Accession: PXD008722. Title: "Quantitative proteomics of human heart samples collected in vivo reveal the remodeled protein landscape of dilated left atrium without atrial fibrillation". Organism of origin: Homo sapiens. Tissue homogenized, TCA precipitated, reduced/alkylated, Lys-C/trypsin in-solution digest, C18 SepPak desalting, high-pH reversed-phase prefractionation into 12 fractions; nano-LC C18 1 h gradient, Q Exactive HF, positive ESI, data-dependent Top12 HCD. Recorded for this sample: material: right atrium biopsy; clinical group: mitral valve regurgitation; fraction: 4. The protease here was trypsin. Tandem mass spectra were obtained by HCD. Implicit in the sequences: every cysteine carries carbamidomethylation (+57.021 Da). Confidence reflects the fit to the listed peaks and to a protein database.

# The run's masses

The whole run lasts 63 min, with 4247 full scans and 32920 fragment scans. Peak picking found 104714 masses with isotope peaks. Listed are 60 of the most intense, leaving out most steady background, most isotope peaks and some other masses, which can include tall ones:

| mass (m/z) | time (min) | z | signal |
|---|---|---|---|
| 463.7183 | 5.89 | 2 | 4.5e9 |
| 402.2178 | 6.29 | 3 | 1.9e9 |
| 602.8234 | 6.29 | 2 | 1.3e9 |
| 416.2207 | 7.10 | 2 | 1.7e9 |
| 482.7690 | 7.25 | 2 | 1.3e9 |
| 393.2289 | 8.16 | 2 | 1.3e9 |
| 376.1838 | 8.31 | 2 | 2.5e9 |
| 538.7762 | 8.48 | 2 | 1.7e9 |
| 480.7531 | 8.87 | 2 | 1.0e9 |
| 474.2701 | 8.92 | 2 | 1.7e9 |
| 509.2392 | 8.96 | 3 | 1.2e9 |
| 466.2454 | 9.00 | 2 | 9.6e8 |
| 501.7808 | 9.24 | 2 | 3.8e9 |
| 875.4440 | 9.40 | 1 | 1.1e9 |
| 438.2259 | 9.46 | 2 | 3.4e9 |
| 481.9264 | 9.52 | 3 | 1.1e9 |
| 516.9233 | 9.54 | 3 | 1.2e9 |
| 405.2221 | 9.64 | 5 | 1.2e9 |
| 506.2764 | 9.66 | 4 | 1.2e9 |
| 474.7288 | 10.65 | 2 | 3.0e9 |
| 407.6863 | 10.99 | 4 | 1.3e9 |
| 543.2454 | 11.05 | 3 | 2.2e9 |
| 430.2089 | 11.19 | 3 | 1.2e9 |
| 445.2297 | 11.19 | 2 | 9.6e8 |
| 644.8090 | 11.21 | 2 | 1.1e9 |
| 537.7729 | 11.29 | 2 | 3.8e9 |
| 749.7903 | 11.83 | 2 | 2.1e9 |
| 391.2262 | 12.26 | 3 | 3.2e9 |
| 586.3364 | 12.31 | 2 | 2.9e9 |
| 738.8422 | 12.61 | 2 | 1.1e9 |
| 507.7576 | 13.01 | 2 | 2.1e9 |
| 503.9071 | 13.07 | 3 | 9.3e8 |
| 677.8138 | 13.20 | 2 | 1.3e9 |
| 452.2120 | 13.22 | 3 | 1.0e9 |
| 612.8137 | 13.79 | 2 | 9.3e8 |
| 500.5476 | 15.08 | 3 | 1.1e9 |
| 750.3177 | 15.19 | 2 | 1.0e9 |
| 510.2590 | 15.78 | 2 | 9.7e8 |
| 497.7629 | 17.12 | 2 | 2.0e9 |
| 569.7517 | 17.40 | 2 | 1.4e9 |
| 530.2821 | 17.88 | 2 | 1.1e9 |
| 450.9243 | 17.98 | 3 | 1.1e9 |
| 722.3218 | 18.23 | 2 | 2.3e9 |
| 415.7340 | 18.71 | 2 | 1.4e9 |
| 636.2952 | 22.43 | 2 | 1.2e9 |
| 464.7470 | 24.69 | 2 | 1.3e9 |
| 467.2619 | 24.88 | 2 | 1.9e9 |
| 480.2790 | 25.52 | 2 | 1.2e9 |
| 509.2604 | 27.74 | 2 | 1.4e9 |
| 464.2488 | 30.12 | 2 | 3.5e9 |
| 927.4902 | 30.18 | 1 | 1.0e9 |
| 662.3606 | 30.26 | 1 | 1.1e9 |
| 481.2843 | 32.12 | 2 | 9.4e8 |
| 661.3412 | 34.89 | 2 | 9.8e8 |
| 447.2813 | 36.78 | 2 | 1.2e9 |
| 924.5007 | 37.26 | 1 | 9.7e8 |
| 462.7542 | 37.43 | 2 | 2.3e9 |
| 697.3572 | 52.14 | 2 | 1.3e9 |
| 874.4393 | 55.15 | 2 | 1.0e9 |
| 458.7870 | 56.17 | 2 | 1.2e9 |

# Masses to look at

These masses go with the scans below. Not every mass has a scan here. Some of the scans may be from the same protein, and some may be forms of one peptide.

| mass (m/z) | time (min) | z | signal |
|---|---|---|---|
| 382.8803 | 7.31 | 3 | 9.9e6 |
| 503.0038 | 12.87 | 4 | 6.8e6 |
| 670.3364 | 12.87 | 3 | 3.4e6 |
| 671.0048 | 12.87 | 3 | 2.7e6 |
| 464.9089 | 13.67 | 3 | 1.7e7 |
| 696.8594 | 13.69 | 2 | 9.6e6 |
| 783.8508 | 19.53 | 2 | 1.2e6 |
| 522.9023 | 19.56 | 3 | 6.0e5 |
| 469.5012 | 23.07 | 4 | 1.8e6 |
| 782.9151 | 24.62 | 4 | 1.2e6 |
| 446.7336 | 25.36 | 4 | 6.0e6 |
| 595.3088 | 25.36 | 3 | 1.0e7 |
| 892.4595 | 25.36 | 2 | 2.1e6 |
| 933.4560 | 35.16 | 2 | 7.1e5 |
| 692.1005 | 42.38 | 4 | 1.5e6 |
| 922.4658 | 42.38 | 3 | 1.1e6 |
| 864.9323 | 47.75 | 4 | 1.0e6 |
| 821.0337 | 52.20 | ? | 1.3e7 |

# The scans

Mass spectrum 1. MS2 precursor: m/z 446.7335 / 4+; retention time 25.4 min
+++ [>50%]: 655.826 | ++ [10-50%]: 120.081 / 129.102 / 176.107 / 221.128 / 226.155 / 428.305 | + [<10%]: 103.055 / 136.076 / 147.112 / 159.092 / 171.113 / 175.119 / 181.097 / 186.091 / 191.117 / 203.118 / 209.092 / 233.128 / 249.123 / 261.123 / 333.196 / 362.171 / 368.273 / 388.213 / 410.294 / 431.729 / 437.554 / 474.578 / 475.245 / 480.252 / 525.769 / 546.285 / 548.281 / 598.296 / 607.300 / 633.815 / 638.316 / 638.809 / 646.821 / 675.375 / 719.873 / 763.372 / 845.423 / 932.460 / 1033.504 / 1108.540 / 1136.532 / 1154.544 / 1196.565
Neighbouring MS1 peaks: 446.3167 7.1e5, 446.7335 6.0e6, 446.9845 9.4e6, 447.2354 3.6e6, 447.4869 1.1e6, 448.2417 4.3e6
Peak annotations:
ion	m/z
y1	175.12
y4	548.28
y6++	388.21
y7++	431.73
y8++	475.25
y9++	525.77
y10++	607.30
y11++	655.83
y11+++	437.55
y12++	719.87
y12+++	480.25
y14+++	546.29
b2	249.12
y7-NH3	845.42
y8-NH3	932.46
y9-NH3	1033.50
y10-NH3	1196.57
y10-H2O++	598.30
y11-H2O++	646.82
a2	221.13
internal PK	226.16
internal PY-CO	233.13
internal PY	261.12
internal PYT	362.17
F immonium	120.08
Y immonium	136.08
Interpretation: FTPKPYTSSARPFER (confidence 99%)

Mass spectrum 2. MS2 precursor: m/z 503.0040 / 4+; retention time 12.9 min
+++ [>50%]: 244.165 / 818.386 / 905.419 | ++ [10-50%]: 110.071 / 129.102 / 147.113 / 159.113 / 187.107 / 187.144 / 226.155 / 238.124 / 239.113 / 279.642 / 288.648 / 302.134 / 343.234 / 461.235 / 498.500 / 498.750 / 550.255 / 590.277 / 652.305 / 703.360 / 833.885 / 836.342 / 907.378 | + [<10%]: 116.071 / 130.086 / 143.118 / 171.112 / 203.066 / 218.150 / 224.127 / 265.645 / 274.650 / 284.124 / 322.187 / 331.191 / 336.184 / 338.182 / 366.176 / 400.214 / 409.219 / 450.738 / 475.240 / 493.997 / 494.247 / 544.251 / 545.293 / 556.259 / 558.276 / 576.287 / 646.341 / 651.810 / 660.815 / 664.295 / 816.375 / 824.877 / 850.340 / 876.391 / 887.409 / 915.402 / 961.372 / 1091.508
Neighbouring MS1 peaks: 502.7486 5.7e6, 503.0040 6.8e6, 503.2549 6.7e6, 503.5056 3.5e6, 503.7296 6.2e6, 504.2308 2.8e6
Peak annotations:
ion	m/z
y1	147.11
y2	244.17
y3	343.23
y5	545.29
y6	646.34
y8	876.39
y12++	660.82
b2	239.11
b3	338.18
b4	475.24
b4++	238.12
b5	576.29
b5++	288.65
b7++	409.22
b15++	833.89
b15+++	556.26
y1-H2O	129.10
y1-NH3	130.09
y2-H2O	226.16
y12-H2O++	651.81
y12-NH3++	652.31
b5-H2O	558.28
b5-H2O++	279.64
b6-H2O++	336.18
b7-H2O++	400.21
b8-H2O++	450.74
b15-H2O++	824.88
parent-H2O++++	498.50
parent-NH3++++	498.75
internal SD	203.07
internal SDV-H2O	284.12
internal SDV	302.13
H immonium	110.07
Interpretation: HTVHTIQTSKDDTSDVPK (confidence 99%)

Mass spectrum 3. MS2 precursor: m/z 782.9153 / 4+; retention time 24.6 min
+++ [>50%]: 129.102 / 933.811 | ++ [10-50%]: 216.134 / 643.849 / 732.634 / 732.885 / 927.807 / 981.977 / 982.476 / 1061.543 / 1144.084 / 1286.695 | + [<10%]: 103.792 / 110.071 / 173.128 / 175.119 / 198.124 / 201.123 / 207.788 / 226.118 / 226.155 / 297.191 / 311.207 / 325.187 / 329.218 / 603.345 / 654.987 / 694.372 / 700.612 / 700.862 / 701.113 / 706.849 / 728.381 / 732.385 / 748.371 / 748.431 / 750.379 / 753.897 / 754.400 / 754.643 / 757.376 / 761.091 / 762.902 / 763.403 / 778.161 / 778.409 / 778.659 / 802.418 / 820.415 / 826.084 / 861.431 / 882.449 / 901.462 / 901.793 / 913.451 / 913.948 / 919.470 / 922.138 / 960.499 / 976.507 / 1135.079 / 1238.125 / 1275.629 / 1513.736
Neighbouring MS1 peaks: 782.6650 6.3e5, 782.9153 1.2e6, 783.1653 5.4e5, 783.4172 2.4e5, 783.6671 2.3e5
Peak annotations:
ion	m/z
y1	175.12
y5	603.35
y6	732.39
y7	861.43
y8	960.50
y9	1061.54
y11	1286.70
y11++	643.85
y12++	694.37
y13++	762.90
y14++	820.42
y16++	913.45
y17++	981.98
y17+++	654.99
y20++	1144.08
y22++	1238.13
y24+++	882.45
y25+++	901.46
y26+++	933.81
y26++++	700.61
y27+++	976.51
y27++++	732.63
b2	201.12
b3	329.22
b16++	802.42
y13-H2O++	753.90
y20-H2O++	1135.08
b3-H2O	311.21
a2	173.13
parent-H2O++++	778.16
parent-NH3++++	778.41
internal SK-H2O	198.12
internal SK	216.13
internal PGA	226.12
internal KP	226.16
internal PGAV	325.19
H immonium	110.07
y26++++ isotope	700.86
y26++++ 2nd isotope	701.11
y27++++ isotope	732.89
y13-H2O++ isotope	754.40
y13++ isotope	763.40
parent-NH3++++ isotope	778.66
y25+++ isotope	901.79
y16++ isotope	913.95
y17++ isotope	982.48
Interpretation: ISKPGAVSTPVKHADDHTPKTVEEVTVER selected as M+1 (confidence 99%)

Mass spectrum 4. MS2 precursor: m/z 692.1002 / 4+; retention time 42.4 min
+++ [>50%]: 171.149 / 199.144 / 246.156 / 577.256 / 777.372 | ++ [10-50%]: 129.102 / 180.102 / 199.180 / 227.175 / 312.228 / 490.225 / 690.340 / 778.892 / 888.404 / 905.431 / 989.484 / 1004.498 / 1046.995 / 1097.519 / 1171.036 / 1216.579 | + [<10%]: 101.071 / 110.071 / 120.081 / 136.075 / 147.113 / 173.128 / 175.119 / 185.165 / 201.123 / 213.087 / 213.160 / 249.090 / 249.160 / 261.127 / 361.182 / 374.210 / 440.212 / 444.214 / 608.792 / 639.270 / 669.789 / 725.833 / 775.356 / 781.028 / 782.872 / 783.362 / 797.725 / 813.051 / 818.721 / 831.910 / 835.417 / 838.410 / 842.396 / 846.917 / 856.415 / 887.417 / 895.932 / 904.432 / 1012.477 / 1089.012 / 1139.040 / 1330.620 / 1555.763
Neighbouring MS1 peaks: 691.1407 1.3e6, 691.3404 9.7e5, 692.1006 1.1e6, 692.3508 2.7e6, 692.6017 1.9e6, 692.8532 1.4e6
Peak annotations:
ion	m/z
y1	175.12
y2	246.16
y3	361.18
y4	490.23
y5	577.26
y6	690.34
y7	777.37
y8	905.43
y9	1004.50
y11	1216.58
y11++	608.79
y12	1330.62
y14	1555.76
y15++	846.92
y16++	904.43
y18++	989.48
y19++	1047.00
y20++	1097.52
y21++	1171.04
y21+++	781.03
y22+++	818.72
y23+++	856.42
b2	199.14
b3	312.23
y8-H2O	887.42
y8-NH3	888.40
y8-H2O++	444.21
y15-NH3++	838.41
y20-NH3++	1089.01
y21-CH4SO++	1139.04
a2	171.15
internal SI-CO	173.13
internal VL-CO	185.17
internal LL-CO	199.18
internal SI	201.12
internal PD	213.09
internal VL	213.16
internal LL	227.18
internal M(ox)T	249.09
internal LM(ox)	261.13
internal LLM(ox)	374.21
internal PDVQ	440.21
Q immonium	101.07
H immonium	110.07
Interpretation: VVLLM(ox)TDGIDHPKNPDVQSISEDAR (confidence 99%)

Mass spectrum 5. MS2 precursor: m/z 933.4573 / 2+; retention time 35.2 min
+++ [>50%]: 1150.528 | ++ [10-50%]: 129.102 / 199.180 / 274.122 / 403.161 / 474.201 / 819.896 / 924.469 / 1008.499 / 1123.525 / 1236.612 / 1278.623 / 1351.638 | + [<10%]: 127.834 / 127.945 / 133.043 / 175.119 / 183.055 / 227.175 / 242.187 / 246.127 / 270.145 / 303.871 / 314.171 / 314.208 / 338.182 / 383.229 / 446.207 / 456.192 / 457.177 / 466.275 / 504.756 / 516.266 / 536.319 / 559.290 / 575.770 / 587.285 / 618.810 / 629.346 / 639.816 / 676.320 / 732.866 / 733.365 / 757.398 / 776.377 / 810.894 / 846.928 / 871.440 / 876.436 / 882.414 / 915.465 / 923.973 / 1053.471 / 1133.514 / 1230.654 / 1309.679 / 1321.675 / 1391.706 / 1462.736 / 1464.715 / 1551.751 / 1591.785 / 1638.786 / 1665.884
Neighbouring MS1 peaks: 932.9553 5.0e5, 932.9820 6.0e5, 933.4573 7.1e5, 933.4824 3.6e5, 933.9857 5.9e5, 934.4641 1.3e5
Peak annotations:
ion	m/z
y1	175.12
y4	536.32
y7	882.41
y9	1053.47
y10	1150.53
y10++	575.77
y11	1278.62
y11++	639.82
y12	1391.71
y13	1462.74
y14	1591.79
b2	274.12
b3	403.16
b4	474.20
b5	587.29
b4-H2O	456.19
a1	133.04
a2	246.13
a4	446.21
a5	559.29
internal LK	242.19
internal LEA	314.17
Interpretation: CLEALKPGNCGEYVVR selected as M+1 (confidence 99%)

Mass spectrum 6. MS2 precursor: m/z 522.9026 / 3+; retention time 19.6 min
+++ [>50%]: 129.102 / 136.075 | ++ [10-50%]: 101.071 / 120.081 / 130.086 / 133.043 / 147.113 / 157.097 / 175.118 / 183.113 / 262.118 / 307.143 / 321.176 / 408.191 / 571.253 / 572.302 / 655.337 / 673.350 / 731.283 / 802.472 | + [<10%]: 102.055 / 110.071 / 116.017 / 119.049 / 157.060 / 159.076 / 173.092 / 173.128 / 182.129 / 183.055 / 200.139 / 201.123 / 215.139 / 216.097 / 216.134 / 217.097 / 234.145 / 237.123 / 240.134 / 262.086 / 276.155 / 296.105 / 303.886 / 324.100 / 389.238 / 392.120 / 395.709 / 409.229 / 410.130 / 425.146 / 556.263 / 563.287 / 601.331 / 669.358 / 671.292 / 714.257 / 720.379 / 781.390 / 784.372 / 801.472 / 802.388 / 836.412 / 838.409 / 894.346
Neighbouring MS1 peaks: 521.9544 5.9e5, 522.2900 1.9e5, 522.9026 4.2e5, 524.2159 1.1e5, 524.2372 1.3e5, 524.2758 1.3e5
Peak annotations:
ion	m/z
y1	147.11
y2	307.14
y3	408.19
y4	571.25
y5	731.28
y6	894.35
b2	216.13
b5	572.30
b6	673.35
b7	836.41
y1-H2O	129.10
y1-NH3	130.09
y5-NH3	714.26
b6-H2O	655.34
internal SQ	216.10
internal TC	262.09
internal YC-CO	296.11
internal YC	324.10
internal TYC	425.15
Q immonium	101.07
C(cam) immonium	133.04
Y immonium	136.08
Interpretation: KSQIDTYCYTCK (confidence 99%)

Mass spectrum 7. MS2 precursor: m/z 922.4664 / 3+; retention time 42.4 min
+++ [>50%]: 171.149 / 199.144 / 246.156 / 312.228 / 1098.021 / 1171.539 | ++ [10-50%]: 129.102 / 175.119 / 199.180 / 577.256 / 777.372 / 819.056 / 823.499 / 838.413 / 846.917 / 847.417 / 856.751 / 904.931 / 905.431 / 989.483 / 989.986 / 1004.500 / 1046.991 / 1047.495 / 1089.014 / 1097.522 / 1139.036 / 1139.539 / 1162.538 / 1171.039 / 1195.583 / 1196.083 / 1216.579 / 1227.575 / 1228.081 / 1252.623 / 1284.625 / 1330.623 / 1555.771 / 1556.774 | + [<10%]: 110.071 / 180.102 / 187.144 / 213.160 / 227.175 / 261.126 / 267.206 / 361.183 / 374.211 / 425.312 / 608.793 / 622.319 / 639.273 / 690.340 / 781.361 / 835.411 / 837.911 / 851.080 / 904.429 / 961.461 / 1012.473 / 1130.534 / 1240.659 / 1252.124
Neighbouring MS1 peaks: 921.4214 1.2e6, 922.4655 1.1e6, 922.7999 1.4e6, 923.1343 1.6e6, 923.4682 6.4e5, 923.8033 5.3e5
The same neutral mass as scan 4, in a different charge state and at about the same time. Shared peaks include scan 4's y12, y14, y15++, y16++, y18++, y19++, y20++ and y21++.
Peak annotations:
ion	m/z
y1	175.12
y2	246.16
y3	361.18
y5	577.26
y6	690.34
y7	777.37
y8	905.43
y9	1004.50
y11	1216.58
y11++	608.79
y12	1330.62
y14	1555.77
y15++	846.92
y16++	904.43
y18++	989.48
y19++	1046.99
y20++	1097.52
y21++	1171.04
y22++	1227.58
b2	199.14
b3	312.23
b4	425.31
y15-H2O++	837.91
y20-NH3++	1089.01
y21-CH4SO++	1139.04
y22-CH4SO++	1195.58
a2	171.15
internal LL-CO	199.18
internal VL	213.16
internal LL	227.18
internal LM(ox)	261.13
internal LLM(ox)	374.21
H immonium	110.07
y15-H2O++ isotope	838.41
y15++ isotope	847.42
y16++ isotope	904.93
y18++ isotope	989.99
y19++ isotope	1047.50
y20++ isotope	1098.02
y14 isotope	1556.77
Interpretation: VVLLM(ox)TDGIDHPKNPDVQSISEDAR (confidence 99%)

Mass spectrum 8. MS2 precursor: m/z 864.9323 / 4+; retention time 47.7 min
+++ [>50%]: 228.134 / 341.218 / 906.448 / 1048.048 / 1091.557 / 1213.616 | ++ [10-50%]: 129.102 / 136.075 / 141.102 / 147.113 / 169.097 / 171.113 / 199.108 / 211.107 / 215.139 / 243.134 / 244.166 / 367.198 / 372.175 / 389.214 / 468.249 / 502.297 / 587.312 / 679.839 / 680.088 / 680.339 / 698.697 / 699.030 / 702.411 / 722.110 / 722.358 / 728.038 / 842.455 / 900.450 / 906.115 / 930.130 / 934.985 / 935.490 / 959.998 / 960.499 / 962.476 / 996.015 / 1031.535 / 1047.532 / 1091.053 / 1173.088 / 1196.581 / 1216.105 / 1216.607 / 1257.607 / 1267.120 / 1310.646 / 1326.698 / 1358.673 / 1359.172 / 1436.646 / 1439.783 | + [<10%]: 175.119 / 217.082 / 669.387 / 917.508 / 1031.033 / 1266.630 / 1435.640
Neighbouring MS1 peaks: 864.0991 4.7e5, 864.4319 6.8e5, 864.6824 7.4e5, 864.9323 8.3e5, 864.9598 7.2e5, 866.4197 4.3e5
Peak annotations:
ion	m/z
y1	175.12
y5	669.39
y17++	934.99
y19++	1047.53
y19+++	698.70
y20++	1091.05
y22++	1216.11
y23++	1266.63
y25++	1358.67
y25+++	906.12
b2	243.13
b3	372.18
b24++	1257.61
a2	215.14
internal PTPA	367.20
Y immonium	136.08
y19+++ isotope	699.03
y25+++ isotope	906.45
y17++ isotope	935.49
y20++ isotope	1091.56
y22++ isotope	1216.61
y25++ isotope	1359.17
Interpretation: LEEPTPAPSTSYSPQADSLRTPSTEAAHIMLR selected as M+3 (confidence 90%)

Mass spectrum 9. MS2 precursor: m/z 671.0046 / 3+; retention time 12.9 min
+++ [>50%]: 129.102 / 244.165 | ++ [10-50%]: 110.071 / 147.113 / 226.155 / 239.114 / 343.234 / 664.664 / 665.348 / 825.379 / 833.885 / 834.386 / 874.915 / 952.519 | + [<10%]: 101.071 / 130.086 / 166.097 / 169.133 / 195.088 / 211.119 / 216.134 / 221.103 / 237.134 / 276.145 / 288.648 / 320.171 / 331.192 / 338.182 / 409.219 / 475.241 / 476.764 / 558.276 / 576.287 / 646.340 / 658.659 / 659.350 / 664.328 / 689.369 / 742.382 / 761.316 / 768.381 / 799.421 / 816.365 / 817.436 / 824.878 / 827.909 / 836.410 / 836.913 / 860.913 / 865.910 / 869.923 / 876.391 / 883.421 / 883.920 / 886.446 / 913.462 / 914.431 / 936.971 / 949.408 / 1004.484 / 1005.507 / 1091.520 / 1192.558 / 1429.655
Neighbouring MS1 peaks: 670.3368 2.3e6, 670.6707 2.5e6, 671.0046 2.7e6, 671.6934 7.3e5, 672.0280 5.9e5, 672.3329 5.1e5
Peak annotations:
ion	m/z
y1	147.11
y2	244.17
y3	343.23
y6	646.34
y8	876.39
y9	1004.48
y10	1091.52
y11	1192.56
y15++	836.41
b2	239.11
b3	338.18
b4	475.24
b5	576.29
b5++	288.65
b6	689.37
b7	817.44
b7++	409.22
b9	1005.51
b15++	833.89
b16++	883.42
y1-H2O	129.10
y1-NH3	130.09
y2-H2O	226.16
b2-H2O	221.10
b3-H2O	320.17
b5-H2O	558.28
b7-H2O	799.42
b15-H2O++	824.88
b15-NH3++	825.38
a2	211.12
parent-H2O+++	664.33
parent-NH3+++	664.66
internal SK	216.13
internal VH	237.13
Q immonium	101.07
H immonium	110.07
b15++ isotope	834.39
y15++ isotope	836.91
b16++ isotope	883.92
Interpretation: HTVHTIQTSKDDTSDVPK selected as M+2 (confidence 99%)

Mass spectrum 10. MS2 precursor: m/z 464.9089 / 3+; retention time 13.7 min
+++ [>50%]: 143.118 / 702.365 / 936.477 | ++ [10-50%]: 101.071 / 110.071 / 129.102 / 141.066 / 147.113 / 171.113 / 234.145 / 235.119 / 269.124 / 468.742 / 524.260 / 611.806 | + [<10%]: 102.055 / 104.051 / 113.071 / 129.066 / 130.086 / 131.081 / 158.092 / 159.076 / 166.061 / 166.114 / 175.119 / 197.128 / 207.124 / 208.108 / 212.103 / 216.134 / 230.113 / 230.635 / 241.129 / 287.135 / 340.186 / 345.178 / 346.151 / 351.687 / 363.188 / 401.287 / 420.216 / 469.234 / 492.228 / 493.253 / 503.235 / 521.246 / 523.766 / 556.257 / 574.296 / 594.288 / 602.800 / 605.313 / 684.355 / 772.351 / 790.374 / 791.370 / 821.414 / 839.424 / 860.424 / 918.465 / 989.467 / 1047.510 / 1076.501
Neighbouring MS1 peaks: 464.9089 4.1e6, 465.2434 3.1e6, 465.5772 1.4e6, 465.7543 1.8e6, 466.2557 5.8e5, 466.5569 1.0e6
Peak annotations:
ion	m/z
y1	147.11
y2	234.15
y3	363.19
y4	492.23
y5	605.31
y6	702.37
y6++	351.69
y7	839.42
y7++	420.22
y8	936.48
y8++	468.74
y11++	611.81
b2	171.11
y1-H2O	129.10
y1-NH3	130.09
y2-H2O	216.13
y3-H2O	345.18
y6-H2O	684.36
y7-H2O	821.41
y8-H2O	918.47
y9-NH3	1047.51
y9-H2O++	523.77
y9-NH3++	524.26
y10-H2O++	574.30
y11-H2O++	602.80
a2	143.12
internal GT-CO	131.08
internal GT-H2O	141.07
internal GT	159.08
internal PH-CO	207.12
internal TQ-H2O	212.10
internal TQ	230.11
internal PH	235.12
internal GTQ-H2O	269.12
internal GTQ	287.14
internal PLE	340.19
internal PLEES	556.26
Q immonium	101.07
E immonium	102.06
H immonium	110.07
Interpretation: AVGTQPHPLEESK (confidence 99%)

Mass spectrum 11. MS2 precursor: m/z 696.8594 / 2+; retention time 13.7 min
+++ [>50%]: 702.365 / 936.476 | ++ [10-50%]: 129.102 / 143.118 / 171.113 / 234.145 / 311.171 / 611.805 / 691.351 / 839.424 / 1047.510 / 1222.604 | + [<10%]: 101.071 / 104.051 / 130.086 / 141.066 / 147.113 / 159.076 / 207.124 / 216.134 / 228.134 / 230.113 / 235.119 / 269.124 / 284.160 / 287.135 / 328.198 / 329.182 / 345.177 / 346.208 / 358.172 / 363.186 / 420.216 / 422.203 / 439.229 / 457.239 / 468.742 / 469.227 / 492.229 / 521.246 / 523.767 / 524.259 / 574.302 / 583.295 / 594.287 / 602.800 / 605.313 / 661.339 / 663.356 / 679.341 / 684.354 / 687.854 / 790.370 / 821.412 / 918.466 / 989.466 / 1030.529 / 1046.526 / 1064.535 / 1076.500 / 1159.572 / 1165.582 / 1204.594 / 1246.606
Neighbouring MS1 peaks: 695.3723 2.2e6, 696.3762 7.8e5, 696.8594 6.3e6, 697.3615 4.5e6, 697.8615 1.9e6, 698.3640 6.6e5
Same neutral mass as scan 10, at another charge and at about the same time. The peaks in common include scan 10's y4, y5, y6, y7, y7++, y8, y8++ and y11++.
Peak annotations:
ion	m/z
y1	147.11
y2	234.15
y3	363.19
y4	492.23
y5	605.31
y6	702.37
y7	839.42
y7++	420.22
y8	936.48
y8++	468.74
y9	1064.54
y10	1165.58
y10++	583.30
y11	1222.60
y11++	611.81
y12++	661.34
b2	171.11
b3	228.13
b4	329.18
b5	457.24
b7	691.35
b10	1030.53
b11	1159.57
b12	1246.61
y1-H2O	129.10
y1-NH3	130.09
y2-H2O	216.13
y3-H2O	345.18
y6-H2O	684.35
y7-H2O	821.41
y8-H2O	918.47
y9-H2O	1046.53
y9-NH3	1047.51
y9-H2O++	523.77
y9-NH3++	524.26
y11-H2O	1204.59
y11-H2O++	602.80
b4-H2O	311.17
b5-H2O	439.23
a2	143.12
a7	663.36
parent-H2O++	687.85
internal GT-H2O	141.07
internal GT	159.08
internal PH-CO	207.12
internal TQ	230.11
internal PH	235.12
internal GTQ-H2O	269.12
internal GTQ	287.14
internal PLEE	469.23
Q immonium	101.07
Interpretation: AVGTQPHPLEESK (confidence 99%)

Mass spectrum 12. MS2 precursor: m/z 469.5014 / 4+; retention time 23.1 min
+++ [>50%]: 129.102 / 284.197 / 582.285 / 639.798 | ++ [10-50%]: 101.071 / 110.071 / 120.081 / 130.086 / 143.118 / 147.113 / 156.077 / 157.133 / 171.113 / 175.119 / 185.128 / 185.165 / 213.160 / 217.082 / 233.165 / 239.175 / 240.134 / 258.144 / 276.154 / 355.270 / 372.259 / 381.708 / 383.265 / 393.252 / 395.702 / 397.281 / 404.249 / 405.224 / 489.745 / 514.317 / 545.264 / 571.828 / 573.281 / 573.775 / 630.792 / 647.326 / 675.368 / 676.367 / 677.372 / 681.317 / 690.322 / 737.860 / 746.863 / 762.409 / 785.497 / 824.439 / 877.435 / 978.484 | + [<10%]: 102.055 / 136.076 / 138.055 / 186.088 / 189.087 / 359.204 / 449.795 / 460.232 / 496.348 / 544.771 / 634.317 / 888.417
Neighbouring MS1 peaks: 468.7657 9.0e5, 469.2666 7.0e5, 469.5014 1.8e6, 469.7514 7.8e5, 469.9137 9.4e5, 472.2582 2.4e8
Peak annotations:
ion	m/z
y1	147.11
y2	276.15
y3	404.25
y6	762.41
y6++	381.71
y7	877.44
y8	978.48
y8++	489.75
y10++	582.29
y11++	639.80
y12++	690.32
y13++	746.86
b2	171.11
b3	284.20
b4	383.27
b5	496.35
y1-H2O	129.10
y1-NH3	130.09
y2-H2O	258.14
y9-H2O++	544.77
y9-NH3++	545.26
y10-H2O++	573.28
y10-NH3++	573.78
y11-H2O++	630.79
y12-H2O++	681.32
y13-H2O++	737.86
a2	143.12
a4	355.27
internal AL-CO	157.13
internal AL	185.13
internal LV-CO	185.17
internal GQ	186.09
internal TD-CO	189.09
internal LV	213.16
internal TD	217.08
internal ALVI	397.28
Q immonium	101.07
E immonium	102.06
Interpretation: VALVITDGQTDSRDKEK (confidence 99%)

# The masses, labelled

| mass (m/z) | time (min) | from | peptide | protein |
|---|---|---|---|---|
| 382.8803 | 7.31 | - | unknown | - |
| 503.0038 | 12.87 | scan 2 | HTVHTIQTSKDDTSDVPK | CMYA5 |
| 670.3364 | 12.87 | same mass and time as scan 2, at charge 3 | HTVHTIQTSKDDTSDVPK | CMYA5 |
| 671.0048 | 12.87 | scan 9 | HTVHTIQTSKDDTSDVPK selected as M+2 | CMYA5 |
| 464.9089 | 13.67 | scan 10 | AVGTQPHPLEESK | CMYA5 |
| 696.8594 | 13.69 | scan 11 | AVGTQPHPLEESK | CMYA5 |
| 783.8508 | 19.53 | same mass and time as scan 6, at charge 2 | KSQIDTYCYTCK | CMYA5 |
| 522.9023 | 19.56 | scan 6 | KSQIDTYCYTCK | CMYA5 |
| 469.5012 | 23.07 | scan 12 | VALVITDGQTDSRDKEK | COL28A1 |
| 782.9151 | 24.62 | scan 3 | ISKPGAVSTPVKHADDHTPKTVEEVTVER selected as M+1 | TJP1 |
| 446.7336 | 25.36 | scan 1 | FTPKPYTSSARPFER | TJP1 |
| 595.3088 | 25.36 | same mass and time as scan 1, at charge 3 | FTPKPYTSSARPFER | TJP1 |
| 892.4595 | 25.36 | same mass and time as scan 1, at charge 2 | FTPKPYTSSARPFER | TJP1 |
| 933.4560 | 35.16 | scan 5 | CLEALKPGNCGEYVVR selected as M+1 | COL28A1 |
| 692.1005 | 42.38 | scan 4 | VVLLM(ox)TDGIDHPKNPDVQSISEDAR | COL28A1 |
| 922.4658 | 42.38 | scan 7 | VVLLM(ox)TDGIDHPKNPDVQSISEDAR | COL28A1 |
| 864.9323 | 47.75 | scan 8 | LEEPTPAPSTSYSPQADSLRTPSTEAAHIMLR selected as M+3 | TJP1 |
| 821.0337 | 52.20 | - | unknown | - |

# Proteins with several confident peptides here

- Scans 1, 3 and 8: 3 peptides of Tight junction protein 1 (TJP1, Q07157). These scans cover residues 346-374, 956-987 and 1527-1541 of its 1748 residues.
- Scans 2, 6, 9, 10 and 11: 3 peptides of Cardiomyopathy-associated protein 5 (CMYA5, Q8N3K9). These scans cover residues 2614-2626, 2846-2863 and 3506-3517 of its 4069 residues.
- Scans 4, 5, 7 and 12: 3 peptides of Collagen alpha-1(XXVIII) chain (COL28A1, Q2UY09). These scans cover residues 155-179, 898-914 and 1072-1087 of its 1125 residues.